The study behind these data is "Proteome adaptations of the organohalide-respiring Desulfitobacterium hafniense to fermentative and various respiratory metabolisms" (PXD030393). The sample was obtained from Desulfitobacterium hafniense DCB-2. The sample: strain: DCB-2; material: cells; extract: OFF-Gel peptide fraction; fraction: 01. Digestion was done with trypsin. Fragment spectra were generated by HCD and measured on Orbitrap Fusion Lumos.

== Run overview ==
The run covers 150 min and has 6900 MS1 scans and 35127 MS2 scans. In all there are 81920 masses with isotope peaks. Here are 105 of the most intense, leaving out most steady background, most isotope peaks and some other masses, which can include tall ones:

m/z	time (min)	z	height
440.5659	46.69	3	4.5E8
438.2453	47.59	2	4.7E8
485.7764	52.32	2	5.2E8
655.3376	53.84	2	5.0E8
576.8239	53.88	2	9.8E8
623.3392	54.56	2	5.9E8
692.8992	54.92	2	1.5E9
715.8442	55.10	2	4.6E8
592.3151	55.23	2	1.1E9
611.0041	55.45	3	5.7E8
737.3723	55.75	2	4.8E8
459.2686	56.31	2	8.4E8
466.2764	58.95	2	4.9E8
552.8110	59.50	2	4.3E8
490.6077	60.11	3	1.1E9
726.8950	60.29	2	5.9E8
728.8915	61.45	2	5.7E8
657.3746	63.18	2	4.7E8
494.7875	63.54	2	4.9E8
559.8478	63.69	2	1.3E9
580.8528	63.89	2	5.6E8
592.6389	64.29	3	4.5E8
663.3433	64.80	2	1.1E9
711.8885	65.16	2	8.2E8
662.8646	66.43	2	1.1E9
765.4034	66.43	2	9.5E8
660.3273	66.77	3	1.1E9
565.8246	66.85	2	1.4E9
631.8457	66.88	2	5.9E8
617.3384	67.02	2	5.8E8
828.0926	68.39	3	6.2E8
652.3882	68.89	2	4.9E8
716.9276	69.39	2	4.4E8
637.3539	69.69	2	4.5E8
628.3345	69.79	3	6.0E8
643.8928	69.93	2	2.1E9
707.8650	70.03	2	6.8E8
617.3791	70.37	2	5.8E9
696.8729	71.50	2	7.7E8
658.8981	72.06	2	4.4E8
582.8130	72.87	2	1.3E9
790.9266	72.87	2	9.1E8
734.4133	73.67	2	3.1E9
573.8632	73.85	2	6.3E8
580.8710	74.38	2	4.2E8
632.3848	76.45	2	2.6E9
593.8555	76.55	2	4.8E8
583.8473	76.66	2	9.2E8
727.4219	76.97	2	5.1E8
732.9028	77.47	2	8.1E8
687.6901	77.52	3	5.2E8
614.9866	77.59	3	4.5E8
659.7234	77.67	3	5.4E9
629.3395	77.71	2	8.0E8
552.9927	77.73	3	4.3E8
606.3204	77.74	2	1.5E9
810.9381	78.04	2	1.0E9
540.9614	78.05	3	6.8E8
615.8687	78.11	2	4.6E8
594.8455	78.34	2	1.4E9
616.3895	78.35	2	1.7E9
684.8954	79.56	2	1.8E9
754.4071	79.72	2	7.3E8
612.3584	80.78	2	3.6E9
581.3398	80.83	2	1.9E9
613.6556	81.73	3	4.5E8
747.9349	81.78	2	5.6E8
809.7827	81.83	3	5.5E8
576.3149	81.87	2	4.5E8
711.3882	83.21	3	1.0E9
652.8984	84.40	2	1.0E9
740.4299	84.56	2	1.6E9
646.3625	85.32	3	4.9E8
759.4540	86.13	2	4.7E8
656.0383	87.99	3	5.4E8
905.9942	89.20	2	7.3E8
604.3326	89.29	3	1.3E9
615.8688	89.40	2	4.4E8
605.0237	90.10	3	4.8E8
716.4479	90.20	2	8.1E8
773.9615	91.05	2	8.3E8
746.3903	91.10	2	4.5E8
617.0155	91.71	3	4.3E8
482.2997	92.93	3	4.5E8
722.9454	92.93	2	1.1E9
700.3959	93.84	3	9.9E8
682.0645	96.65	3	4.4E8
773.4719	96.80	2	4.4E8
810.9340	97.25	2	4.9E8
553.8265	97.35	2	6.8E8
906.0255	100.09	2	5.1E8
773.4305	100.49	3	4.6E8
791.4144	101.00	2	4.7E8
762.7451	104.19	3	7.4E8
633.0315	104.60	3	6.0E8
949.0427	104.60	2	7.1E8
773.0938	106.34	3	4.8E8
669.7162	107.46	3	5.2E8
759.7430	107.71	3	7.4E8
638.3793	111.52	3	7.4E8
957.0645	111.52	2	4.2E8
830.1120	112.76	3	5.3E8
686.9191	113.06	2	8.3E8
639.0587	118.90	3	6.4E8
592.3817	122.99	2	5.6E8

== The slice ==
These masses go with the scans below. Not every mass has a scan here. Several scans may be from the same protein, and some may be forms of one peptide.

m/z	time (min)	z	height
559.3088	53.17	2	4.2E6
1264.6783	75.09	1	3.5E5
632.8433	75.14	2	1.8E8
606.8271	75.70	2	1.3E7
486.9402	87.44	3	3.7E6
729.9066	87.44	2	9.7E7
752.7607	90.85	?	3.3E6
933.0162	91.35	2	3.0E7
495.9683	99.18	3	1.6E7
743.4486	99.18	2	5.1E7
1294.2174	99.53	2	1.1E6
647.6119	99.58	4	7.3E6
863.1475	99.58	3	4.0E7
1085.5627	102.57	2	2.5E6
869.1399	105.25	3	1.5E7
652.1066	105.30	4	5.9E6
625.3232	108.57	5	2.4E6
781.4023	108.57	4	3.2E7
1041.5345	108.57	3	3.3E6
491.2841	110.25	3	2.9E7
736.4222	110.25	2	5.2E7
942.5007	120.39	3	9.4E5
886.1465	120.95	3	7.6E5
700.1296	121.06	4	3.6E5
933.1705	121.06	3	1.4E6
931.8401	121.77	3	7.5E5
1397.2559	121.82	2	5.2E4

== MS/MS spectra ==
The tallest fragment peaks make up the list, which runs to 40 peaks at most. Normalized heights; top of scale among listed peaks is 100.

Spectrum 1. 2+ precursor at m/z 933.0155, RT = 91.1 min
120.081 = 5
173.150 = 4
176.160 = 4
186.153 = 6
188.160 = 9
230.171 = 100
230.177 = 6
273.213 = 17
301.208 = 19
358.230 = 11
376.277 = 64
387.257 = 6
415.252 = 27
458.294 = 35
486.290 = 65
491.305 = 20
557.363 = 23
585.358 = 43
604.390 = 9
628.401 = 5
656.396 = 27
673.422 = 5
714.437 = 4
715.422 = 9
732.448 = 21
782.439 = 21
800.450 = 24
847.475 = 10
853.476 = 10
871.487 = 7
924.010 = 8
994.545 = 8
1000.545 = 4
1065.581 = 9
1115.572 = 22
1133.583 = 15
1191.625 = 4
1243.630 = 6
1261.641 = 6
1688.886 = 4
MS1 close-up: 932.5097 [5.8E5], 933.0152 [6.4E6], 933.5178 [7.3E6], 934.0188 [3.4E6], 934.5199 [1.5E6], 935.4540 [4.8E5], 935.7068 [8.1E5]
Peptide: unidentified

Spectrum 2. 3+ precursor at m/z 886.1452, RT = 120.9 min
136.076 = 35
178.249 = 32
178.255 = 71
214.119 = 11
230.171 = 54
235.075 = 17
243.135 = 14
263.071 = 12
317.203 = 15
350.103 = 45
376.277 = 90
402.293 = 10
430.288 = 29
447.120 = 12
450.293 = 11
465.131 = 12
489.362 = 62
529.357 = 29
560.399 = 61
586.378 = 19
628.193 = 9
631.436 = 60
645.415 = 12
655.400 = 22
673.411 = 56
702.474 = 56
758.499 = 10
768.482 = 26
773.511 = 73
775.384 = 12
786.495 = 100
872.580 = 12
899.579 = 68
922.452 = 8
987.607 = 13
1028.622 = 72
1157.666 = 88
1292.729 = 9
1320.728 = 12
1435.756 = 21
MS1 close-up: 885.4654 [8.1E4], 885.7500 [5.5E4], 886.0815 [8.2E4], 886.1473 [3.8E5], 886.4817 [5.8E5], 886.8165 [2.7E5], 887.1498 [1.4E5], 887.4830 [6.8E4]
Peptide: (+229.16)-SIVGSLLEEYDSM(+15.99)DVAAAALK(+229.16) (almost certain)
Peak annotations:
136.076 = 35 <Y immonium>
178.249 = 32 <unassigned>
178.255 = 71 <unassigned>
214.119 = 11 <int AAA>
230.171 = 54 <intact tag>
235.075 = 17 <int SM(+15.99)>
243.135 = 14 <int LE>
263.071 = 12 <int M(+15.99)D>
317.203 = 15 <b1>
350.103 = 45 <int DSM(+15.99)>
376.277 = 90 <y1>
402.293 = 10 <a2>
430.288 = 29 <b2>
447.120 = 12 <unassigned>
450.293 = 11 <unassigned>
465.131 = 12 <int DSM(+15.99)D>
489.362 = 62 <y2>
529.357 = 29 <b3>
560.399 = 61 <y3>
586.378 = 19 <b4>
628.193 = 9 <unassigned>
631.436 = 60 <y4>
645.415 = 12 <a5>
655.400 = 22 <b5-H2O>
673.411 = 56 <b5>
702.474 = 56 <y5>
758.499 = 10 <a6>
768.482 = 26 <b6-H2O>
773.511 = 73 <y6>
775.384 = 12 <unassigned>
786.495 = 100 <b6>
872.580 = 12 <y7>
899.579 = 68 <b7>
922.452 = 8 <unassigned>
987.607 = 13 <y8>
1028.622 = 72 <b8>
1157.666 = 88 <b9>
1292.729 = 9 <a10>
1320.728 = 12 <b10>
1435.756 = 21 <b11>

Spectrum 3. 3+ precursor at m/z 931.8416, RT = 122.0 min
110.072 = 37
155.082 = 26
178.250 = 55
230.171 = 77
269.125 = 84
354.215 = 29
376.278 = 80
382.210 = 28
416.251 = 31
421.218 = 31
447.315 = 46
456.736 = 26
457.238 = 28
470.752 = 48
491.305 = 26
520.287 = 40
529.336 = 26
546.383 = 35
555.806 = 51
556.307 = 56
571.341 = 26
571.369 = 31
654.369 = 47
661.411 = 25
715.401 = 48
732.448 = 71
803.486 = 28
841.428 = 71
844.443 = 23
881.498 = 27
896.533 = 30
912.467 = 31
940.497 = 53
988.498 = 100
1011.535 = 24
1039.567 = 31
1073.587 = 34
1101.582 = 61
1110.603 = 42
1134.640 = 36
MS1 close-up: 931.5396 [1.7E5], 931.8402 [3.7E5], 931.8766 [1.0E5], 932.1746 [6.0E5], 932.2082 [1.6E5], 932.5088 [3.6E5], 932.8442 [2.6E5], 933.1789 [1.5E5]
Peptide: (+229.16)-WIADESGIPGNIIGM(+15.99)INIYDK(+229.16) (almost certain)
Peak annotations:
110.072 = 37 <unassigned>
155.082 = 26 <unassigned>
178.250 = 55 <unassigned>
230.171 = 77 <intact tag>
269.125 = 84 <int PGN>
354.215 = 29 <unassigned>
376.278 = 80 <y1>
382.210 = 28 <int IPGN>
416.251 = 31 <b1>
421.218 = 31 <unassigned>
447.315 = 46 <unassigned>
456.736 = 26 <unassigned>
457.238 = 28 <unassigned>
470.752 = 48 <unassigned>
491.305 = 26 <y2>
520.287 = 40 <unassigned>
529.336 = 26 <b2>
546.383 = 35 <unassigned>
555.806 = 51 <unassigned>
556.307 = 56 <unassigned>
571.341 = 26 <unassigned>
571.369 = 31 <unassigned>
654.369 = 47 <y3>
661.411 = 25 <unassigned>
715.401 = 48 <b4>
732.448 = 71 <unassigned>
803.486 = 28 <unassigned>
841.428 = 71 <unassigned>
844.443 = 23 <b5>
881.498 = 27 <y5>
896.533 = 30 <unassigned>
912.467 = 31 <unassigned>
940.497 = 53 <unassigned>
988.498 = 100 <b7>
1011.535 = 24 <unassigned>
1039.567 = 31 <unassigned>
1073.587 = 34 <a8>
1101.582 = 61 <b8>
1110.603 = 42 <unassigned>
1134.640 = 36 <y8-CH4SO>

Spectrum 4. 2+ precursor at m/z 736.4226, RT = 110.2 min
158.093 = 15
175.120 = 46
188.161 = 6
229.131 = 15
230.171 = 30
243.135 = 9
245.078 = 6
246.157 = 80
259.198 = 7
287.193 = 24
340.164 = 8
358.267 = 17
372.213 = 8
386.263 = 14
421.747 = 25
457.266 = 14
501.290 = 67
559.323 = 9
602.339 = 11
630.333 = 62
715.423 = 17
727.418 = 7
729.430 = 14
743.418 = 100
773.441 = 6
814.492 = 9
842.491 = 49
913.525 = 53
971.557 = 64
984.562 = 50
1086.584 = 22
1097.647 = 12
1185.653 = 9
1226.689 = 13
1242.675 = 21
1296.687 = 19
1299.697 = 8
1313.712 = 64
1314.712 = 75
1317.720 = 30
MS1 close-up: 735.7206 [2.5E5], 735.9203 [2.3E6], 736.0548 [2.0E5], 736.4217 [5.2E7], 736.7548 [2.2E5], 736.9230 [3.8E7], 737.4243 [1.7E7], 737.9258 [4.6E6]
Peptide: (+229.16)-GVDELVAALEAR (almost certain)
Peak annotations:
158.093 = 15 <y1-NH3>
175.120 = 46 <y1>
188.161 = 6 <unassigned>
229.131 = 15 <y2-NH3>
230.171 = 30 <intact tag>
243.135 = 9 <int EL>
245.078 = 6 <int DE>
246.157 = 80 <y2>
259.198 = 7 <a1>
287.193 = 24 <b1>
340.164 = 8 <unassigned>
358.267 = 17 <a2>
372.213 = 8 <unassigned>
386.263 = 14 <b2>
421.747 = 25 <unassigned>
457.266 = 14 <unassigned>
501.290 = 67 <b3>
559.323 = 9 <y5>
602.339 = 11 <a4>
630.333 = 62 <b4>
715.423 = 17 <a5>
727.418 = 7 <parent-H2O++>
729.430 = 14 <y7>
743.418 = 100 <b5>
773.441 = 6 <unassigned>
814.492 = 9 <a6>
842.491 = 49 <b6>
913.525 = 53 <b7>
971.557 = 64 <y9>
984.562 = 50 <b8>
1086.584 = 22 <y10>
1097.647 = 12 <b9>
1185.653 = 9 <y11>
1226.689 = 13 <b10>
1242.675 = 21 <unassigned>
1296.687 = 19 <unassigned>
1299.697 = 8 <unassigned>
1313.712 = 64 <unassigned>
1314.712 = 75 <unassigned>
1317.720 = 30 <unassigned>

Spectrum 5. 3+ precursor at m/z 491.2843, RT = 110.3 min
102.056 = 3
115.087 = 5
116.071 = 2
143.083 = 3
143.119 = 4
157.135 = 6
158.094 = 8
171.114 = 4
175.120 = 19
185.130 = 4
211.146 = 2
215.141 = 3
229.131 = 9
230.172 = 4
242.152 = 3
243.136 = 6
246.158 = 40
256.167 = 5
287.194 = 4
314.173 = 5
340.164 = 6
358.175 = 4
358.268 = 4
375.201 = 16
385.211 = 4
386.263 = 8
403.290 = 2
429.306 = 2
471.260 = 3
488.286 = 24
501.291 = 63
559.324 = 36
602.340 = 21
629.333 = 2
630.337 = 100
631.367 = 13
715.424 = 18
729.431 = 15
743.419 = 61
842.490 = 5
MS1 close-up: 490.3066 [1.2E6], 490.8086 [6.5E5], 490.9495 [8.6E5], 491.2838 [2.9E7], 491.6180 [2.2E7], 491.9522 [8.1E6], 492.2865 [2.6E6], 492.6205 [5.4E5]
The same neutral mass as scan 4, in a different charge state and at about the same time. Shared peaks include that scan's b3, b4, b5, b6, y1, y2, y5 and y7.
Peptide: (+229.16)-GVDELVAALEAR (almost certain)
Peak annotations:
102.056 = 3 <E immonium>
115.087 = 5 <int AA-CO>
116.071 = 2 <unassigned>
143.083 = 3 <int AA>
143.119 = 4 <int VA-CO>
157.135 = 6 <int AL-CO>
158.094 = 8 <y1-NH3>
171.114 = 4 <int VA>
175.120 = 19 <y1>
185.130 = 4 <int AL>
211.146 = 2 <unassigned>
215.141 = 3 <int EL-CO>
229.131 = 9 <y2-NH3>
230.172 = 4 <intact tag>
242.152 = 3 <int VAA>
243.136 = 6 <int EL>
246.158 = 40 <y2>
256.167 = 5 <int AAL>
287.194 = 4 <b1>
314.173 = 5 <int ALE>
340.164 = 6 <unassigned>
358.175 = 4 <y3-NH3>
358.268 = 4 <a2>
375.201 = 16 <y3>
385.211 = 4 <int AALE>
386.263 = 8 <b2>
403.290 = 2 <unassigned>
429.306 = 2 <unassigned>
471.260 = 3 <y4-NH3>
488.286 = 24 <y4>
501.291 = 63 <b3>
559.324 = 36 <y5>
602.340 = 21 <a4>
629.333 = 2 <unassigned>
630.337 = 100 <b4>
631.367 = 13 <unassigned>
715.424 = 18 <a5>
729.431 = 15 <y7>
743.419 = 61 <b5>
842.490 = 5 <b6>

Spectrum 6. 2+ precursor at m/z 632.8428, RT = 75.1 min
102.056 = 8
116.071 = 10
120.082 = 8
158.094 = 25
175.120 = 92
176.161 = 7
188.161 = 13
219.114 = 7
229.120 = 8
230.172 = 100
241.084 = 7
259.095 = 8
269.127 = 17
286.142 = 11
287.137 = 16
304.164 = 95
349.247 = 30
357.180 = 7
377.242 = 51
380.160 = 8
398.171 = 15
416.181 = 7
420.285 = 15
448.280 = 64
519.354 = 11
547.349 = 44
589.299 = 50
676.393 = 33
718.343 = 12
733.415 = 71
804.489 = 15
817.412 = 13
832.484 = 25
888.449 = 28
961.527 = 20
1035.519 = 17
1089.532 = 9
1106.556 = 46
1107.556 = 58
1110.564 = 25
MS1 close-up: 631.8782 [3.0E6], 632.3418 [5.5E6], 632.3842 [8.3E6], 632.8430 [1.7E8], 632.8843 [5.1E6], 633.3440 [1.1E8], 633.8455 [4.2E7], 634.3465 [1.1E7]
Peptide: (+229.16)-FAVEGVEER (almost certain)
Peak annotations:
102.056 = 8 <E immonium>
116.071 = 10 <unassigned>
120.082 = 8 <F immonium>
158.094 = 25 <y1-NH3>
175.120 = 92 <y1>
176.161 = 7 <unassigned>
188.161 = 13 <unassigned>
219.114 = 7 <unassigned>
229.120 = 8 <int VE>
230.172 = 100 <intact tag>
241.084 = 7 <int EE-H2O>
259.095 = 8 <int EE>
269.127 = 17 <unassigned>
286.142 = 11 <int VEG>
287.137 = 16 <y2-NH3>
304.164 = 95 <y2>
349.247 = 30 <a1>
357.180 = 7 <int AVEG>
377.242 = 51 <b1>
380.160 = 8 <unassigned>
398.171 = 15 <unassigned>
416.181 = 7 <y3-NH3>
420.285 = 15 <a2>
448.280 = 64 <b2>
519.354 = 11 <a3>
547.349 = 44 <b3>
589.299 = 50 <y5>
676.393 = 33 <b4>
718.343 = 12 <y6>
733.415 = 71 <b5>
804.489 = 15 <a6>
817.412 = 13 <y7>
832.484 = 25 <b6>
888.449 = 28 <y8>
961.527 = 20 <b7>
1035.519 = 17 <unassigned>
1089.532 = 9 <unassigned>
1106.556 = 46 <unassigned>
1107.556 = 58 <unassigned>
1110.564 = 25 <unassigned>

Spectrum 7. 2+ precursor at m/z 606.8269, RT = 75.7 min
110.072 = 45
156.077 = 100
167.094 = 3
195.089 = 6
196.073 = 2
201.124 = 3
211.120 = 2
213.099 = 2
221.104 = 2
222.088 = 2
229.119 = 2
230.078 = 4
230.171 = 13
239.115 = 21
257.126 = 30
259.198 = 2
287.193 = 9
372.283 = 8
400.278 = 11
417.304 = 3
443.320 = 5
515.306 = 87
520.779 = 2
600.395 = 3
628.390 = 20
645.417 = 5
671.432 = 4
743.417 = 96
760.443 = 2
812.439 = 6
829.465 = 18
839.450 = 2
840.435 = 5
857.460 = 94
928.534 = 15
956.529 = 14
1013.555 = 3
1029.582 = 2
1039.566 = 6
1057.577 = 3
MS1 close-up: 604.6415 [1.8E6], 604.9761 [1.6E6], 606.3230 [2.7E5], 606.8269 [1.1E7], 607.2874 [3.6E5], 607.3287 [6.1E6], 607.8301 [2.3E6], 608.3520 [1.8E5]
Peptide: (+229.16)-GLDIDNVTH (almost certain)
Peak annotations:
110.072 = 45 <H immonium>
156.077 = 100 <y1>
167.094 = 3 <unassigned>
195.089 = 6 <unassigned>
196.073 = 2 <unassigned>
201.124 = 3 <int VT>
211.120 = 2 <unassigned>
213.099 = 2 <unassigned>
221.104 = 2 <unassigned>
222.088 = 2 <unassigned>
229.119 = 2 <int LD>
230.078 = 4 <int DN>
230.171 = 13 <intact tag>
239.115 = 21 <y2-H2O>
257.126 = 30 <y2>
259.198 = 2 <a1>
287.193 = 9 <b1>
372.283 = 8 <a2>
400.278 = 11 <b2>
417.304 = 3 <unassigned>
443.320 = 5 <unassigned>
515.306 = 87 <b3>
520.779 = 2 <unassigned>
600.395 = 3 <a4>
628.390 = 20 <b4>
645.417 = 5 <unassigned>
671.432 = 4 <unassigned>
743.417 = 96 <b5>
760.443 = 2 <unassigned>
812.439 = 6 <unassigned>
829.465 = 18 <a6>
839.450 = 2 <b6-H2O>
840.435 = 5 <b6-NH3>
857.460 = 94 <b6>
928.534 = 15 <a7>
956.529 = 14 <b7>
1013.555 = 3 <unassigned>
1029.582 = 2 <a8>
1039.566 = 6 <b8-H2O>
1057.577 = 3 <b8>

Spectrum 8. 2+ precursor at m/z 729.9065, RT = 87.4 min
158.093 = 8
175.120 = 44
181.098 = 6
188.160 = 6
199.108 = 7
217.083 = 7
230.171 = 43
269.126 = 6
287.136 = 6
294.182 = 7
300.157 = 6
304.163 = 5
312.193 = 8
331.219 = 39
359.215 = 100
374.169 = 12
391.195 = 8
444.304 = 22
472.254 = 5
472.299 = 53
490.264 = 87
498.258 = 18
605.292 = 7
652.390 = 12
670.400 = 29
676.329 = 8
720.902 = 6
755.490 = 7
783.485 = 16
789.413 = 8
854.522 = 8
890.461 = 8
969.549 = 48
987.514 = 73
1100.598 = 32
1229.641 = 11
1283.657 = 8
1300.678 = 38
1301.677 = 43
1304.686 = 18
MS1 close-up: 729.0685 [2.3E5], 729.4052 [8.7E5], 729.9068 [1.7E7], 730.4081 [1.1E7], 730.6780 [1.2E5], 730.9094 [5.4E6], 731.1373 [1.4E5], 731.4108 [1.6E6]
Peptide: (+229.16)-ELPTLADVSER (almost certain)
Peak annotations:
158.093 = 8 <y1-NH3>
175.120 = 44 <y1>
181.098 = 6 <int PT-H2O>
188.160 = 6 <unassigned>
199.108 = 7 <int PT>
217.083 = 7 <int SE>
230.171 = 43 <intact tag>
269.126 = 6 <unassigned>
287.136 = 6 <y2-NH3>
294.182 = 7 <int LPT-H2O>
300.157 = 6 <int LAD>
304.163 = 5 <y2>
312.193 = 8 <int LPT>
331.219 = 39 <a1>
359.215 = 100 <b1>
374.169 = 12 <y3-NH3>
391.195 = 8 <y3>
444.304 = 22 <a2>
472.254 = 5 <y4-H2O>
472.299 = 53 <b2>
490.264 = 87 <y4>
498.258 = 18 <int PTLAD>
605.292 = 7 <y5>
652.390 = 12 <b4-H2O>
670.400 = 29 <b4>
676.329 = 8 <y6>
720.902 = 6 <parent-H2O++>
755.490 = 7 <a5>
783.485 = 16 <b5>
789.413 = 8 <y7>
854.522 = 8 <b6>
890.461 = 8 <y8>
969.549 = 48 <b7>
987.514 = 73 <y9>
1100.598 = 32 <y10>
1229.641 = 11 <unassigned>
1283.657 = 8 <unassigned>
1300.678 = 38 <unassigned>
1301.677 = 43 <unassigned>
1304.686 = 18 <unassigned>

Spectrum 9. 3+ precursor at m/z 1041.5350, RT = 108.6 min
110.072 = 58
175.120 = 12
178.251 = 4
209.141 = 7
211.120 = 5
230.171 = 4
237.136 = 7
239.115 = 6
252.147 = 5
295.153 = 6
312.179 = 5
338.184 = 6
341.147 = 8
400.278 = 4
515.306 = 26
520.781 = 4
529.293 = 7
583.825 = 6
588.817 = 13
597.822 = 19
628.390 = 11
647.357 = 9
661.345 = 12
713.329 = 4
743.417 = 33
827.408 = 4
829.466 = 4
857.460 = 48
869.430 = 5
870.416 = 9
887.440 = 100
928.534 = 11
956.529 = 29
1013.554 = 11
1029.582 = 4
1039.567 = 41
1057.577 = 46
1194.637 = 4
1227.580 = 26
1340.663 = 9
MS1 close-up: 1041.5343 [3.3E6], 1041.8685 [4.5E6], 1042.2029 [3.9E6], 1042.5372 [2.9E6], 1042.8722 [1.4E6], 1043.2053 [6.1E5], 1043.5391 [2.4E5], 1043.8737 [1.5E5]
Compared with scan 7, the neutral mass is about 1909.94 Da heavier. Shared peaks include that scan's b2, b3, b4, b5, b6, b7 and b8.
Peptide: (+229.16)-GLDIDNVTHVINFDIPQDPESYVHR (almost certain)
Peak annotations:
110.072 = 58 <H immonium>
175.120 = 12 <y1>
178.251 = 4 <unassigned>
209.141 = 7 <int HV-CO>
211.120 = 5 <int TH-CO>
230.171 = 4 <intact tag>
237.136 = 7 <int HV>
239.115 = 6 <int TH>
252.147 = 5 <unassigned>
295.153 = 6 <y2-NH3>
312.179 = 5 <y2>
338.184 = 6 <int VTH>
341.147 = 8 <int PQD>
400.278 = 4 <b2>
515.306 = 26 <b3>
520.781 = 4 <unassigned>
529.293 = 7 <unassigned>
583.825 = 6 <unassigned>
588.817 = 13 <b9-H2O++>
597.822 = 19 <b9++>
628.390 = 11 <b4>
647.357 = 9 <b10++>
661.345 = 12 <y5>
713.329 = 4 <int PESYVH>
743.417 = 33 <b5>
827.408 = 4 <unassigned>
829.466 = 4 <a6>
857.460 = 48 <b6>
869.430 = 5 <y7-H2O>
870.416 = 9 <y7-NH3>
887.440 = 100 <y7>
928.534 = 11 <a7>
956.529 = 29 <b7>
1013.554 = 11 <unassigned>
1029.582 = 4 <a8>
1039.567 = 41 <b8-H2O>
1057.577 = 46 <b8>
1194.637 = 4 <b9>
1227.580 = 26 <y10>
1340.663 = 9 <y11>

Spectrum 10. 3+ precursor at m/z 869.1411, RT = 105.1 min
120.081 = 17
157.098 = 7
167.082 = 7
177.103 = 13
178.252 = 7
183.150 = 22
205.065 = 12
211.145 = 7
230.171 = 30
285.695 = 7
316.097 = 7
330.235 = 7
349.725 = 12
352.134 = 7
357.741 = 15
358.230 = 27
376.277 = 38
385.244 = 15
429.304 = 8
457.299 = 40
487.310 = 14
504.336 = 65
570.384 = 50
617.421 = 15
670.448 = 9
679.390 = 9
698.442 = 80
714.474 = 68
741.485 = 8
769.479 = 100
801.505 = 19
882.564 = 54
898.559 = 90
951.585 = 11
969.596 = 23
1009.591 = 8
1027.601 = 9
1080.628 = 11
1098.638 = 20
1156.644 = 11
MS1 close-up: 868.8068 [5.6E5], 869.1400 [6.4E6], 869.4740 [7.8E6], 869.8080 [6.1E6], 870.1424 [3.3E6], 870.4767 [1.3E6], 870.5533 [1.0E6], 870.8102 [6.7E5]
Peptide: (+229.16)-QVLQALSEM(+15.99)GFEEPSPIQK(+229.16) (almost certain)
Peak annotations:
120.081 = 17 <F immonium>
157.098 = 7 <unassigned>
167.082 = 7 <unassigned>
177.103 = 13 <unassigned>
178.252 = 7 <unassigned>
183.150 = 22 <int PI-CO>
205.065 = 12 <int M(+15.99)G>
211.145 = 7 <int PI>
230.171 = 30 <intact tag>
285.695 = 7 <unassigned>
316.097 = 7 <unassigned>
330.235 = 7 <a1>
349.725 = 12 <unassigned>
352.134 = 7 <int M(+15.99)GF>
357.741 = 15 <y4++>
358.230 = 27 <b1>
376.277 = 38 <y1>
385.244 = 15 <unassigned>
429.304 = 8 <a2>
457.299 = 40 <b2>
487.310 = 14 <y2-NH3>
504.336 = 65 <y2>
570.384 = 50 <b3>
617.421 = 15 <y3>
670.448 = 9 <a4>
679.390 = 9 <unassigned>
698.442 = 80 <b4>
714.474 = 68 <y4>
741.485 = 8 <a5>
769.479 = 100 <b5>
801.505 = 19 <y5>
882.564 = 54 <b6>
898.559 = 90 <y6>
951.585 = 11 <b7-H2O>
969.596 = 23 <b7>
1009.591 = 8 <y7-H2O>
1027.601 = 9 <y7>
1080.628 = 11 <b8-H2O>
1098.638 = 20 <b8>
1156.644 = 11 <y8>

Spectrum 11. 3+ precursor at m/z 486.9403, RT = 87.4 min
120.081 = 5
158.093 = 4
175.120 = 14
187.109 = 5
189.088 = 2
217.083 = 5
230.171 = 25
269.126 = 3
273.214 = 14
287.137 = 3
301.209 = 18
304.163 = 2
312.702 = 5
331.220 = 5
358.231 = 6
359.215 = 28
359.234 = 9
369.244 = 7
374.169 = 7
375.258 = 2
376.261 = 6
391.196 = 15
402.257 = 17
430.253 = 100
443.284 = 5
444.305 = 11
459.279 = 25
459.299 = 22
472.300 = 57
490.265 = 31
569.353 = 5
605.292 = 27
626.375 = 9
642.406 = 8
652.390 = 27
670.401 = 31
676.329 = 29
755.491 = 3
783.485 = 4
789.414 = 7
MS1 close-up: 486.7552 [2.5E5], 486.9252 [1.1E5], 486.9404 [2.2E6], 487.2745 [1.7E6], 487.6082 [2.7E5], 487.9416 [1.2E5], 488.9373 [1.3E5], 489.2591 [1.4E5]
Same neutral mass as scan 8, in a different charge state and at about the same time. Shared peaks include scan 8's b5, y1, y2, y3, y4, y5, y6 and y7.
Peptide: (+229.16)-ELPTLADVSER (almost certain)
Peak annotations:
120.081 = 5 <unassigned>
158.093 = 4 <y1-NH3>
175.120 = 14 <y1>
187.109 = 5 <int VS>
189.088 = 2 <int SE-CO>
217.083 = 5 <int SE>
230.171 = 25 <intact tag>
269.126 = 3 <unassigned>
273.214 = 14 <unassigned>
287.137 = 3 <y2-NH3>
301.209 = 18 <unassigned>
304.163 = 2 <y2>
312.702 = 5 <unassigned>
331.220 = 5 <a1>
358.231 = 6 <unassigned>
359.215 = 28 <b1>
359.234 = 9 <unassigned>
369.244 = 7 <unassigned>
374.169 = 7 <y3-NH3>
375.258 = 2 <unassigned>
376.261 = 6 <unassigned>
391.196 = 15 <y3>
402.257 = 17 <unassigned>
430.253 = 100 <unassigned>
443.284 = 5 <unassigned>
444.305 = 11 <a2>
459.279 = 25 <unassigned>
459.299 = 22 <unassigned>
472.300 = 57 <b2>
490.265 = 31 <y4>
569.353 = 5 <b3>
605.292 = 27 <y5>
626.375 = 9 <unassigned>
642.406 = 8 <a4>
652.390 = 27 <b4-H2O>
670.401 = 31 <b4>
676.329 = 29 <y6>
755.491 = 3 <a5>
783.485 = 4 <b5>
789.414 = 7 <y7>

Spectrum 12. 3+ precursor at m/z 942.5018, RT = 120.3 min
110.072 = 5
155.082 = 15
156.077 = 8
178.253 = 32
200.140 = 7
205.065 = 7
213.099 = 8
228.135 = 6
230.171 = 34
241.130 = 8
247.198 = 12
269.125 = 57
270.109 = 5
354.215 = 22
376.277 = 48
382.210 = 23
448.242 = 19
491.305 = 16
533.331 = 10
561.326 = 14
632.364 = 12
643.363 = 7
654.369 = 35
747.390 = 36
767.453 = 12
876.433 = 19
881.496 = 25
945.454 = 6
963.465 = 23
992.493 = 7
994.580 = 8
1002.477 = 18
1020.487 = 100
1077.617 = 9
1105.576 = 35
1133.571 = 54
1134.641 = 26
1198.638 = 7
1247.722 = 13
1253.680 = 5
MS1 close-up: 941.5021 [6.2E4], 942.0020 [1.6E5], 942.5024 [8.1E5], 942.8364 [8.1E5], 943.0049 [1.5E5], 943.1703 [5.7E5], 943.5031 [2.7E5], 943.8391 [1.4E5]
Compared with scan 3, this peptide measures about 31.98 Da heavier. The peaks in common include scan 3's y1, y2, y3 and y5. Moved by the same mass: that scan's b1 to 448.242, b2 to 561.326, b4 to 747.390, b5 to 876.433, b7 to 1020.487.
Peptide: (+229.16)-W(+31.99)IADESGIPGNIIGM(+15.99)INIYDK(+229.16) (highly likely); or (+229.16)-W(+31.99)IADESGIP(+15.99)GNIIGMINIYDK(+229.16) (less likely)
Peak annotations, assuming the first:
110.072 = 5 <unassigned>
155.082 = 15 <int PG>
156.077 = 8 <unassigned>
178.253 = 32 <unassigned>
200.140 = 7 <int NI-CO>
205.065 = 7 <int GM(+15.99)>
213.099 = 8 <unassigned>
228.135 = 6 <int NI>
230.171 = 34 <intact tag>
241.130 = 8 <unassigned>
247.198 = 12 <unassigned>
269.125 = 57 <int PGN>
270.109 = 5 <unassigned>
354.215 = 22 <unassigned>
376.277 = 48 <y1>
382.210 = 23 <int IPGN>
448.242 = 19 <b1>
491.305 = 16 <y2>
533.331 = 10 <a2>
561.326 = 14 <b2>
632.364 = 12 <b3>
643.363 = 7 <unassigned>
654.369 = 35 <y3>
747.390 = 36 <b4>
767.453 = 12 <y4>
876.433 = 19 <b5>
881.496 = 25 <y5>
945.454 = 6 <b6-H2O>
963.465 = 23 <b6>
992.493 = 7 <a7>
994.580 = 8 <y6>
1002.477 = 18 <b7-H2O>
1020.487 = 100 <b7>
1077.617 = 9 <y7-CH4SO>
1105.576 = 35 <a8>
1133.571 = 54 <b8>
1134.641 = 26 <y8-CH4SO>
1198.638 = 7 <y8>
1247.722 = 13 <y9-CH4SO>
1253.680 = 5 <unassigned>

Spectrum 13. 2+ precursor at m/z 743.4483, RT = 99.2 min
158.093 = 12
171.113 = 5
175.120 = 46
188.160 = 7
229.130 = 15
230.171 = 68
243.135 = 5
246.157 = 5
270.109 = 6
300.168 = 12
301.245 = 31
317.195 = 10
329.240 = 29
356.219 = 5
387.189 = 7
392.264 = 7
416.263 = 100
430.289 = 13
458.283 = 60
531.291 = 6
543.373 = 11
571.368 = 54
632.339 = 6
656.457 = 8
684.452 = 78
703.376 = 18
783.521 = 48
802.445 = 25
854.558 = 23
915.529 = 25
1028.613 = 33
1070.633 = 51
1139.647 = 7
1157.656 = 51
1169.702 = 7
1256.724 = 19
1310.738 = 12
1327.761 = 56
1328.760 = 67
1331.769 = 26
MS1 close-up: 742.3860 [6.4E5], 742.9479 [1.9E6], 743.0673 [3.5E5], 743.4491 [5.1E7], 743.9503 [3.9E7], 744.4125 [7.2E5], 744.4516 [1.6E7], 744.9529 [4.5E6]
Peptide: (+229.16)-VELLVATDVAAR (almost certain)
Peak annotations:
158.093 = 12 <y1-NH3>
171.113 = 5 <int VA>
175.120 = 46 <y1>
188.160 = 7 <unassigned>
229.130 = 15 <y2-NH3>
230.171 = 68 <intact tag>
243.135 = 5 <int EL>
246.157 = 5 <y2>
270.109 = 6 <unassigned>
300.168 = 12 <y3-NH3>
301.245 = 31 <a1>
317.195 = 10 <y3>
329.240 = 29 <b1>
356.219 = 5 <int ELL>
387.189 = 7 <int VATD>
392.264 = 7 <unassigned>
416.263 = 100 <y4>
430.289 = 13 <a2>
458.283 = 60 <b2>
531.291 = 6 <y5>
543.373 = 11 <a3>
571.368 = 54 <b3>
632.339 = 6 <y6>
656.457 = 8 <a4>
684.452 = 78 <b4>
703.376 = 18 <y7>
783.521 = 48 <b5>
802.445 = 25 <y8>
854.558 = 23 <b6>
915.529 = 25 <y9>
1028.613 = 33 <y10>
1070.633 = 51 <b8>
1139.647 = 7 <y11-H2O>
1157.656 = 51 <y11>
1169.702 = 7 <b9>
1256.724 = 19 <unassigned>
1310.738 = 12 <unassigned>
1327.761 = 56 <unassigned>
1328.760 = 67 <unassigned>
1331.769 = 26 <unassigned>

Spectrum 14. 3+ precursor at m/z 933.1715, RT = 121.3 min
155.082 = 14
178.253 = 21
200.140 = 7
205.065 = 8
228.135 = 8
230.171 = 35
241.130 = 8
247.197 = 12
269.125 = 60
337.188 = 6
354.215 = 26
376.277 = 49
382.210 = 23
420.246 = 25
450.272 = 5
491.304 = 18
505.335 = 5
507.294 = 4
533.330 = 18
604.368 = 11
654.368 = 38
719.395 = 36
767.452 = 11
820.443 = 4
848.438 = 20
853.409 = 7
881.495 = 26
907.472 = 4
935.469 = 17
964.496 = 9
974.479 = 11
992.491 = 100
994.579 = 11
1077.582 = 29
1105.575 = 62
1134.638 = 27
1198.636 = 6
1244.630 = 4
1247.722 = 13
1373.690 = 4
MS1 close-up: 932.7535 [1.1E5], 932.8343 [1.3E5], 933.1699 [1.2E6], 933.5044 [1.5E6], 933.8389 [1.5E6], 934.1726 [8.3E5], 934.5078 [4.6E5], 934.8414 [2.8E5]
Against scan 3, the neutral mass is about 3.99 Da heavier. The peaks in common include scan 3's y1, y2, y3 and y5. Shifted by that mass: that scan's b1 to 420.246, b2 to 533.330, b4 to 719.395, b5 to 848.438, b7 to 992.491.
Peptide: (+229.16)-W(+3.99)IADESGIPGNIIGM(+15.99)INIYDK(+229.16) (highly likely)
Peak annotations:
155.082 = 14 <int PG>
178.253 = 21 <unassigned>
200.140 = 7 <int NI-CO>
205.065 = 8 <int GM(+15.99)>
228.135 = 8 <int NI>
230.171 = 35 <intact tag>
241.130 = 8 <unassigned>
247.197 = 12 <unassigned>
269.125 = 60 <int PGN>
337.188 = 6 <unassigned>
354.215 = 26 <unassigned>
376.277 = 49 <y1>
382.210 = 23 <int IPGN>
420.246 = 25 <b1>
450.272 = 5 <unassigned>
491.304 = 18 <y2>
505.335 = 5 <a2>
507.294 = 4 <unassigned>
533.330 = 18 <b2>
604.368 = 11 <b3>
654.368 = 38 <y3>
719.395 = 36 <b4>
767.452 = 11 <y4>
820.443 = 4 <a5>
848.438 = 20 <b5>
853.409 = 7 <unassigned>
881.495 = 26 <y5>
907.472 = 4 <a6>
935.469 = 17 <b6>
964.496 = 9 <a7>
974.479 = 11 <b7-H2O>
992.491 = 100 <b7>
994.579 = 11 <y6>
1077.582 = 29 <a8>
1105.575 = 62 <b8>
1134.638 = 27 <y8-CH4SO>
1198.636 = 6 <y8>
1244.630 = 4 <unassigned>
1247.722 = 13 <y9-CH4SO>
1373.690 = 4 <b11>

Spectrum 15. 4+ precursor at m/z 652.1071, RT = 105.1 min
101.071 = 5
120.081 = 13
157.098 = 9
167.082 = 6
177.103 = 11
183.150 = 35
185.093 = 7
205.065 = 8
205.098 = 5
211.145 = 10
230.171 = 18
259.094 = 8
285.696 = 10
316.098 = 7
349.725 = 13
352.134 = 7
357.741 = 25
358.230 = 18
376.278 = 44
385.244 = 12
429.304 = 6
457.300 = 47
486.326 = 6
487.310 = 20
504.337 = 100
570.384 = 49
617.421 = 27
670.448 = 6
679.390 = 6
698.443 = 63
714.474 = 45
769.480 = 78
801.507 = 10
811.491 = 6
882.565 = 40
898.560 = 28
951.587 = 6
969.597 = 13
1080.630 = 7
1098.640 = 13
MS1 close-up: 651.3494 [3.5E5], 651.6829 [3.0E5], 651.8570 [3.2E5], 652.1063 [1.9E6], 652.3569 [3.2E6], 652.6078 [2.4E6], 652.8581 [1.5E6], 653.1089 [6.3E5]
Same neutral mass as scan 10, in a different charge state and at about the same time. The peaks in common include scan 10's b8, y1, y2, y3, y4, y4++, y5 and y6.
Peptide: (+229.16)-QVLQALSEM(+15.99)GFEEPSPIQK(+229.16) (almost certain)
Peak annotations:
101.071 = 5 <Q immonium>
120.081 = 13 <F immonium>
157.098 = 9 <int PS-CO>
167.082 = 6 <int PS-H2O>
177.103 = 11 <int GF-CO>
183.150 = 35 <int PI-CO>
185.093 = 7 <int PS>
205.065 = 8 <int M(+15.99)G>
205.098 = 5 <int GF>
211.145 = 10 <int PI>
230.171 = 18 <intact tag>
259.094 = 8 <int EE>
285.696 = 10 <unassigned>
316.098 = 7 <unassigned>
349.725 = 13 <unassigned>
352.134 = 7 <int M(+15.99)GF>
357.741 = 25 <y4++>
358.230 = 18 <b1>
376.278 = 44 <y1>
385.244 = 12 <unassigned>
429.304 = 6 <a2>
457.300 = 47 <b2>
486.326 = 6 <y2-H2O>
487.310 = 20 <y2-NH3>
504.337 = 100 <y2>
570.384 = 49 <b3>
617.421 = 27 <y3>
670.448 = 6 <a4>
679.390 = 6 <unassigned>
698.443 = 63 <b4>
714.474 = 45 <y4>
769.480 = 78 <b5>
801.507 = 10 <y5>
811.491 = 6 <unassigned>
882.565 = 40 <b6>
898.560 = 28 <y6>
951.587 = 6 <b7-H2O>
969.597 = 13 <b7>
1080.630 = 7 <b8-H2O>
1098.640 = 13 <b8>

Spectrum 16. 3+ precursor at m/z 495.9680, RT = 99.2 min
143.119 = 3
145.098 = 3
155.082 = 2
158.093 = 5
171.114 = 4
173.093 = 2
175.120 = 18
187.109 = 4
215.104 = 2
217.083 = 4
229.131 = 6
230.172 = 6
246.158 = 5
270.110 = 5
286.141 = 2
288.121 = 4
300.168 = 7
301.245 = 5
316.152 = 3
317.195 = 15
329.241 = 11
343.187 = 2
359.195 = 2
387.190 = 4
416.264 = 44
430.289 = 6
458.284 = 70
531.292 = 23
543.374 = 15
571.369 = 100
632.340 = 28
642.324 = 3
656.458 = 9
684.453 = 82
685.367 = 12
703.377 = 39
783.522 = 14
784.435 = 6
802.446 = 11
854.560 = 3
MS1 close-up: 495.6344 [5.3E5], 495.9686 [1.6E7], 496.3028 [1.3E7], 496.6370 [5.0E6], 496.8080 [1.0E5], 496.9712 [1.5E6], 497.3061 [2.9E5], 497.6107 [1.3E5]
Same neutral mass as scan 13, at another charge and at about the same time. Shared peaks include that scan's y1, y2, y3, y4, y5, y6, y7 and y8.
Peptide: (+229.16)-VELLVATDVAAR (almost certain)
Peak annotations:
143.119 = 3 <int VA-CO>
145.098 = 3 <int AT-CO>
155.082 = 2 <int AT-H2O>
158.093 = 5 <y1-NH3>
171.114 = 4 <int VA>
173.093 = 2 <int AT>
175.120 = 18 <y1>
187.109 = 4 <int DV-CO>
215.104 = 2 <int DV>
217.083 = 4 <int TD>
229.131 = 6 <y2-NH3>
230.172 = 6 <intact tag>
246.158 = 5 <y2>
270.110 = 5 <int ATD-H2O>
286.141 = 2 <int DVA>
288.121 = 4 <int ATD>
300.168 = 7 <y3-NH3>
301.245 = 5 <a1>
316.152 = 3 <int TDV>
317.195 = 15 <y3>
329.241 = 11 <b1>
343.187 = 2 <y7-H2O++>
359.195 = 2 <unassigned>
387.190 = 4 <int VATD>
416.264 = 44 <y4>
430.289 = 6 <a2>
458.284 = 70 <b2>
531.292 = 23 <y5>
543.374 = 15 <a3>
571.369 = 100 <b3>
632.340 = 28 <y6>
642.324 = 3 <unassigned>
656.458 = 9 <a4>
684.453 = 82 <b4>
685.367 = 12 <y7-H2O>
703.377 = 39 <y7>
783.522 = 14 <b5>
784.435 = 6 <y8-H2O>
802.446 = 11 <y8>
854.560 = 3 <b6>

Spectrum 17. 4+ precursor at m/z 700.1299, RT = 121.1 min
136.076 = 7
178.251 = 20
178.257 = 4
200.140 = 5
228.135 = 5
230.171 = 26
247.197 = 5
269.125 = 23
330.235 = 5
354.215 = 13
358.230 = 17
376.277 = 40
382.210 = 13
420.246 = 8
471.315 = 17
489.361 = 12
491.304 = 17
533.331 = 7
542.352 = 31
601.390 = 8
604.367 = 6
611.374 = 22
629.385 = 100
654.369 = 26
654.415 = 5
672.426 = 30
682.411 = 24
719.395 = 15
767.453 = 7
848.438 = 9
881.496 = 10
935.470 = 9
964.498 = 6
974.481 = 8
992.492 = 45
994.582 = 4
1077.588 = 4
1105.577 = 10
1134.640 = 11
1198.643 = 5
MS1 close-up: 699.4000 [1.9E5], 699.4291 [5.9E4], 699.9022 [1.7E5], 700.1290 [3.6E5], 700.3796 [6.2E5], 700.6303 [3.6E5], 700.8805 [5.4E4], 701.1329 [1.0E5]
Same neutral mass as scan 14, at another charge and at about the same time. Recurring here: scan 14's b8, y1, y2, y3, y4, y5, y6 and y8.
Peptide: (+229.16)-W(+3.99)IADESGIPGNIIGM(+15.99)INIYDK(+229.16) (about even); or (+229.16)-W(+3.99)IADESGIP(+15.99)GNIIGMINIYDK(+229.16) (less likely)
Peak annotations, assuming the first:
136.076 = 7 <Y immonium>
178.251 = 20 <unassigned>
178.257 = 4 <unassigned>
200.140 = 5 <unassigned>
228.135 = 5 <unassigned>
230.171 = 26 <intact tag>
247.197 = 5 <unassigned>
269.125 = 23 <int PGN>
330.235 = 5 <unassigned>
354.215 = 13 <unassigned>
358.230 = 17 <unassigned>
376.277 = 40 <y1>
382.210 = 13 <int IPGN>
420.246 = 8 <b1>
471.315 = 17 <unassigned>
489.361 = 12 <unassigned>
491.304 = 17 <y2>
533.331 = 7 <b2>
542.352 = 31 <unassigned>
601.390 = 8 <unassigned>
604.367 = 6 <b3>
611.374 = 22 <unassigned>
629.385 = 100 <unassigned>
654.369 = 26 <y3>
654.415 = 5 <unassigned>
672.426 = 30 <unassigned>
682.411 = 24 <unassigned>
719.395 = 15 <b4>
767.453 = 7 <y4>
848.438 = 9 <b5>
881.496 = 10 <y5>
935.470 = 9 <b6>
964.498 = 6 <a7>
974.481 = 8 <b7-H2O>
992.492 = 45 <b7>
994.582 = 4 <y6>
1077.588 = 4 <a8>
1105.577 = 10 <b8>
1134.640 = 11 <y8-CH4SO>
1198.643 = 5 <y8>

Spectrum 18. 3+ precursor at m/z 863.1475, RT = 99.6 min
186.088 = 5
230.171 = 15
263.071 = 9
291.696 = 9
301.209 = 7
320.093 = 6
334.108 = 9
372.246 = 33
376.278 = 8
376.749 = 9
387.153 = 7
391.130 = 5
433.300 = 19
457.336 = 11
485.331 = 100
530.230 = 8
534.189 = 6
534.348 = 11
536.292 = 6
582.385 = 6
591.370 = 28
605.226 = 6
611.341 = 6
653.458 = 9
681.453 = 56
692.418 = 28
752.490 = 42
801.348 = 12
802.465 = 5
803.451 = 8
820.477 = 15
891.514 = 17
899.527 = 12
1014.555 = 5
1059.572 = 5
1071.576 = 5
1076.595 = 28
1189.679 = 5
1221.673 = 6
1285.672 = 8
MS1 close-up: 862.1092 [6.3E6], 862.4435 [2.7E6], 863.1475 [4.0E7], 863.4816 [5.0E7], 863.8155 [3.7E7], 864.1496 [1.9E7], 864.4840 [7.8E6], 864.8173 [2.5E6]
Peptide: (+229.16)-AAIPVAM(+15.99)DGVDLIGQAQTGTGK(+229.16) (almost certain)
Peak annotations:
186.088 = 5 <int GQ>
230.171 = 15 <intact tag>
263.071 = 9 <int M(+15.99)D>
291.696 = 9 <unassigned>
301.209 = 7 <b1>
320.093 = 6 <int M(+15.99)DG>
334.108 = 9 <int AM(+15.99)D>
372.246 = 33 <b2>
376.278 = 8 <y1>
376.749 = 9 <unassigned>
387.153 = 7 <int DGVD>
391.130 = 5 <int AM(+15.99)DG>
433.300 = 19 <y2>
457.336 = 11 <a3>
485.331 = 100 <b3>
530.230 = 8 <int PVAM(+15.99)D>
534.189 = 6 <unassigned>
534.348 = 11 <y3>
536.292 = 6 <unassigned>
582.385 = 6 <b4>
591.370 = 28 <y4>
605.226 = 6 <unassigned>
611.341 = 6 <unassigned>
653.458 = 9 <a5>
681.453 = 56 <b5>
692.418 = 28 <y5>
752.490 = 42 <b6>
801.348 = 12 <unassigned>
802.465 = 5 <y6-H2O>
803.451 = 8 <y6-NH3>
820.477 = 15 <y6>
891.514 = 17 <y7>
899.527 = 12 <b7>
1014.555 = 5 <b8>
1059.572 = 5 <y9-NH3>
1071.576 = 5 <b9>
1076.595 = 28 <y9>
1189.679 = 5 <y10>
1221.673 = 6 <b11-CH4SO>
1285.672 = 8 <b11>

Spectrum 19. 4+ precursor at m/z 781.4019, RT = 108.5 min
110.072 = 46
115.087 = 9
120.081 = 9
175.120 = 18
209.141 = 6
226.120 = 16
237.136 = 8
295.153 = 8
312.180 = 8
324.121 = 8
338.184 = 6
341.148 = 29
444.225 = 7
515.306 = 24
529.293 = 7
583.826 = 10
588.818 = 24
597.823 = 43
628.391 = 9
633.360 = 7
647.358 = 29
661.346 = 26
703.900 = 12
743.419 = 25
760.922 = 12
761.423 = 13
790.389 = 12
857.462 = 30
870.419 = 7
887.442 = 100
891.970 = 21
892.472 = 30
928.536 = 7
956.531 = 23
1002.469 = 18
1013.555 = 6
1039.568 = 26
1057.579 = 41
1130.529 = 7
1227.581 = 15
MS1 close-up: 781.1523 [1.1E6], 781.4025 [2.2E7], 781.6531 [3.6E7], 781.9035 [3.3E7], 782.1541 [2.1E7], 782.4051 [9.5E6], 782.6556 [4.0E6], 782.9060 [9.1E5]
The same neutral mass as scan 9, at another charge and at about the same time. Shared peaks include that scan's b8, b9++, b10++, y1, y2, y5, y7 and y10.
Peptide: (+229.16)-GLDIDNVTHVINFDIPQDPESYVHR (almost certain)
Peak annotations:
110.072 = 46 <H immonium>
115.087 = 9 <unassigned>
120.081 = 9 <F immonium>
175.120 = 18 <y1>
209.141 = 6 <int HV-CO>
226.120 = 16 <int PQ>
237.136 = 8 <int HV>
295.153 = 8 <y2-NH3>
312.180 = 8 <y2>
324.121 = 8 <unassigned>
338.184 = 6 <int VTH>
341.148 = 29 <int PQD>
444.225 = 7 <y7++>
515.306 = 24 <b3>
529.293 = 7 <unassigned>
583.826 = 10 <unassigned>
588.818 = 24 <b9-H2O++>
597.823 = 43 <b9++>
628.391 = 9 <b4>
633.360 = 7 <unassigned>
647.358 = 29 <b10++>
661.346 = 26 <y5>
703.900 = 12 <b11++>
743.419 = 25 <b5>
760.922 = 12 <b12++>
761.423 = 13 <b12++ isotope>
790.389 = 12 <y6>
857.462 = 30 <b6>
870.419 = 7 <y7-NH3>
887.442 = 100 <y7>
891.970 = 21 <b14++>
892.472 = 30 <b14++ isotope>
928.536 = 7 <a7>
956.531 = 23 <b7>
1002.469 = 18 <y8>
1013.555 = 6 <unassigned>
1039.568 = 26 <b8-H2O>
1057.579 = 41 <b8>
1130.529 = 7 <y9>
1227.581 = 15 <y10>

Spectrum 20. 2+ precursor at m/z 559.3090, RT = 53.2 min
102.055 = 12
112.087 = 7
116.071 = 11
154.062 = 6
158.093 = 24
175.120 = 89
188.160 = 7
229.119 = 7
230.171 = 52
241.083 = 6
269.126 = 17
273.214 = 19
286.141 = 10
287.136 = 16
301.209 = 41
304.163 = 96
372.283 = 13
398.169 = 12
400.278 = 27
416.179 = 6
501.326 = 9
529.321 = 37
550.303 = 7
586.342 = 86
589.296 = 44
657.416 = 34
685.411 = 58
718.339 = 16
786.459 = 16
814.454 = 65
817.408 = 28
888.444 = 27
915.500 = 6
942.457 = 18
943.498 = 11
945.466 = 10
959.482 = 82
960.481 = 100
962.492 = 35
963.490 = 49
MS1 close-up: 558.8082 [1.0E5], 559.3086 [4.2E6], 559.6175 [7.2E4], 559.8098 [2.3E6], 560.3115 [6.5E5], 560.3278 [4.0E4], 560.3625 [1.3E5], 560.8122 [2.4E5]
Compared with scan 6, this peptide measures about 147.07 Da lighter. Shared peaks include that scan's y1, y2, y5, y6 and y7. Shifted by that mass: scan 6's b2 to 301.209 (b1 here), b3 to 400.278 (b2 here), b4 to 529.321 (b3 here), b5 to 586.342 (b4 here), b6 to 685.411 (b5 here).
Peptide: (+229.16)-AVEGVEER (almost certain)
Peak annotations:
102.055 = 12 <E immonium>
112.087 = 7 <R-NH3 immonium>
116.071 = 11 <unassigned>
154.062 = 6 <unassigned>
158.093 = 24 <y1-NH3>
175.120 = 89 <y1>
188.160 = 7 <unassigned>
229.119 = 7 <int VE>
230.171 = 52 <intact tag>
241.083 = 6 <unassigned>
269.126 = 17 <unassigned>
273.214 = 19 <a1>
286.141 = 10 <int VEG>
287.136 = 16 <y2-NH3>
301.209 = 41 <b1>
304.163 = 96 <y2>
372.283 = 13 <a2>
398.169 = 12 <unassigned>
400.278 = 27 <b2>
416.179 = 6 <y3-NH3>
501.326 = 9 <a3>
529.321 = 37 <b3>
550.303 = 7 <parent-H2O++>
586.342 = 86 <b4>
589.296 = 44 <y5>
657.416 = 34 <a5>
685.411 = 58 <b5>
718.339 = 16 <y6>
786.459 = 16 <a6>
814.454 = 65 <b6>
817.408 = 28 <y7>
888.444 = 27 <unassigned>
915.500 = 6 <a7>
942.457 = 18 <unassigned>
943.498 = 11 <b7>
945.466 = 10 <unassigned>
959.482 = 82 <unassigned>
960.481 = 100 <unassigned>
962.492 = 35 <unassigned>
963.490 = 49 <unassigned>

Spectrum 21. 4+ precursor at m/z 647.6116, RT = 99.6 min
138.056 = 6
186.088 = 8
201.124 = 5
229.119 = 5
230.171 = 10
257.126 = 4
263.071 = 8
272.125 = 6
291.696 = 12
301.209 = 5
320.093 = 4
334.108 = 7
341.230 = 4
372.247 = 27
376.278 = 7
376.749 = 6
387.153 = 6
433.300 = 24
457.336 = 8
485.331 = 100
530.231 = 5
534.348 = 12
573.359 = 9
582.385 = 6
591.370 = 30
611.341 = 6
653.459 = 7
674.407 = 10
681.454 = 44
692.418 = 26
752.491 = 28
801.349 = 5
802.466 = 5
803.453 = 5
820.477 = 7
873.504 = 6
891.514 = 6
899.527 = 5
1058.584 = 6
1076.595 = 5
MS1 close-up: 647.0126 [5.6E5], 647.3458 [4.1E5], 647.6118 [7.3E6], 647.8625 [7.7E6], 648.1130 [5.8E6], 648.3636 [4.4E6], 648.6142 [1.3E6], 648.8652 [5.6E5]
Same neutral mass as scan 18, in a different charge state and at about the same time. Recurring here: scan 18's y1, y2, y3, y4, y5, y6, y7 and y9.
Peptide: (+229.16)-AAIPVAM(+15.99)DGVDLIGQAQTGTGK(+229.16) (almost certain)
Peak annotations:
138.056 = 6 <unassigned>
186.088 = 8 <int GQ>
201.124 = 5 <int DL-CO>
229.119 = 5 <int DL>
230.171 = 10 <intact tag>
257.126 = 4 <int GQA>
263.071 = 8 <int M(+15.99)D>
272.125 = 6 <int DGV>
291.696 = 12 <unassigned>
301.209 = 5 <b1>
320.093 = 4 <int M(+15.99)DG>
334.108 = 7 <int AM(+15.99)D>
341.230 = 4 <unassigned>
372.247 = 27 <b2>
376.278 = 7 <y1>
376.749 = 6 <unassigned>
387.153 = 6 <int DGVD>
433.300 = 24 <y2>
457.336 = 8 <a3>
485.331 = 100 <b3>
530.231 = 5 <int PVAM(+15.99)D>
534.348 = 12 <y3>
573.359 = 9 <y4-H2O>
582.385 = 6 <b4>
591.370 = 30 <y4>
611.341 = 6 <unassigned>
653.459 = 7 <a5>
674.407 = 10 <y5-H2O>
681.454 = 44 <b5>
692.418 = 26 <y5>
752.491 = 28 <b6>
801.349 = 5 <unassigned>
802.466 = 5 <y6-H2O>
803.453 = 5 <y6-NH3>
820.477 = 7 <y6>
873.504 = 6 <y7-H2O>
891.514 = 6 <y7>
899.527 = 5 <b7>
1058.584 = 6 <y9-H2O>
1076.595 = 5 <y9>

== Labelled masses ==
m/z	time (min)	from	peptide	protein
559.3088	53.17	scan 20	(+229.16)-AVEGVEER	ATP-dependent RNA helicase CshA (B8G080)
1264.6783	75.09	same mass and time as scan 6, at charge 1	(+229.16)-FAVEGVEER	ATP-dependent RNA helicase CshA (B8G080)
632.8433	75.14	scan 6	(+229.16)-FAVEGVEER	ATP-dependent RNA helicase CshA (B8G080)
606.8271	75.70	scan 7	(+229.16)-GLDIDNVTH	ATP-dependent RNA helicase CshA (B8G080)
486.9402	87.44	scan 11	(+229.16)-ELPTLADVSER	ATP-dependent RNA helicase CshA (B8G080)
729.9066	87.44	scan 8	(+229.16)-ELPTLADVSER	ATP-dependent RNA helicase CshA (B8G080)
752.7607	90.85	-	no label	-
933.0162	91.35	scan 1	no label	-
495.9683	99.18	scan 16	(+229.16)-VELLVATDVAAR	ATP-dependent RNA helicase CshA (B8G080)
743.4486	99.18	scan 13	(+229.16)-VELLVATDVAAR	ATP-dependent RNA helicase CshA (B8G080)
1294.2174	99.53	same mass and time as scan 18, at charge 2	(+229.16)-AAIPVAM(+15.99)DGVDLIGQAQTGTGK(+229.16)	ATP-dependent RNA helicase CshA (B8G080)
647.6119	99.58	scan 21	(+229.16)-AAIPVAM(+15.99)DGVDLIGQAQTGTGK(+229.16)	ATP-dependent RNA helicase CshA (B8G080)
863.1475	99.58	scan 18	(+229.16)-AAIPVAM(+15.99)DGVDLIGQAQTGTGK(+229.16)	ATP-dependent RNA helicase CshA (B8G080)
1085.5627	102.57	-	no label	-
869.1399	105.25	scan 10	(+229.16)-QVLQALSEM(+15.99)GFEEPSPIQK(+229.16)	ATP-dependent RNA helicase CshA (B8G080)
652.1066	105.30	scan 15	(+229.16)-QVLQALSEM(+15.99)GFEEPSPIQK(+229.16)	ATP-dependent RNA helicase CshA (B8G080)
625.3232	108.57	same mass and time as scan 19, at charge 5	(+229.16)-GLDIDNVTHVINFDIPQDPESYVHR	ATP-dependent RNA helicase CshA (B8G080)
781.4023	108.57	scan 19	(+229.16)-GLDIDNVTHVINFDIPQDPESYVHR	ATP-dependent RNA helicase CshA (B8G080)
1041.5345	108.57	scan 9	(+229.16)-GLDIDNVTHVINFDIPQDPESYVHR	ATP-dependent RNA helicase CshA (B8G080)
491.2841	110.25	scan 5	(+229.16)-GVDELVAALEAR	ATP-dependent RNA helicase CshA (B8G080)
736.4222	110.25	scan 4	(+229.16)-GVDELVAALEAR	ATP-dependent RNA helicase CshA (B8G080)
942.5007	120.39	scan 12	(+229.16)-W(+31.99)IADESGIPGNIIGM(+15.99)INIYDK(+229.16) (site uncertain)	ATP-dependent RNA helicase CshA (B8G080)
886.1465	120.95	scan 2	(+229.16)-SIVGSLLEEYDSM(+15.99)DVAAAALK(+229.16)	ATP-dependent RNA helicase CshA (B8G080)
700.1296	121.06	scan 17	(+229.16)-W(+3.99)IADESGIPGNIIGM(+15.99)INIYDK(+229.16) (site uncertain)	ATP-dependent RNA helicase CshA (B8G080)
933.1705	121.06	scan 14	(+229.16)-W(+3.99)IADESGIPGNIIGM(+15.99)INIYDK(+229.16)	ATP-dependent RNA helicase CshA (B8G080)
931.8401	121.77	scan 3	(+229.16)-WIADESGIPGNIIGM(+15.99)INIYDK(+229.16)	ATP-dependent RNA helicase CshA (B8G080)
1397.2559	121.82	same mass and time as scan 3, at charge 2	(+229.16)-WIADESGIPGNIIGM(+15.99)INIYDK(+229.16)	ATP-dependent RNA helicase CshA (B8G080)

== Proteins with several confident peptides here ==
- Scans 2, 3, 4, 5, 6, 7, 8, 9, 10, 11, 12, 13, 14, 15, 16, 17, 18, 19, 20 and 21: 11 peptides of ATP-dependent RNA helicase CshA (Dhaf_3118, B8G080). These scans cover residues 17-57, 258-269, 297-333, 373-383, 406-435 and 474-494 of its 530 residues.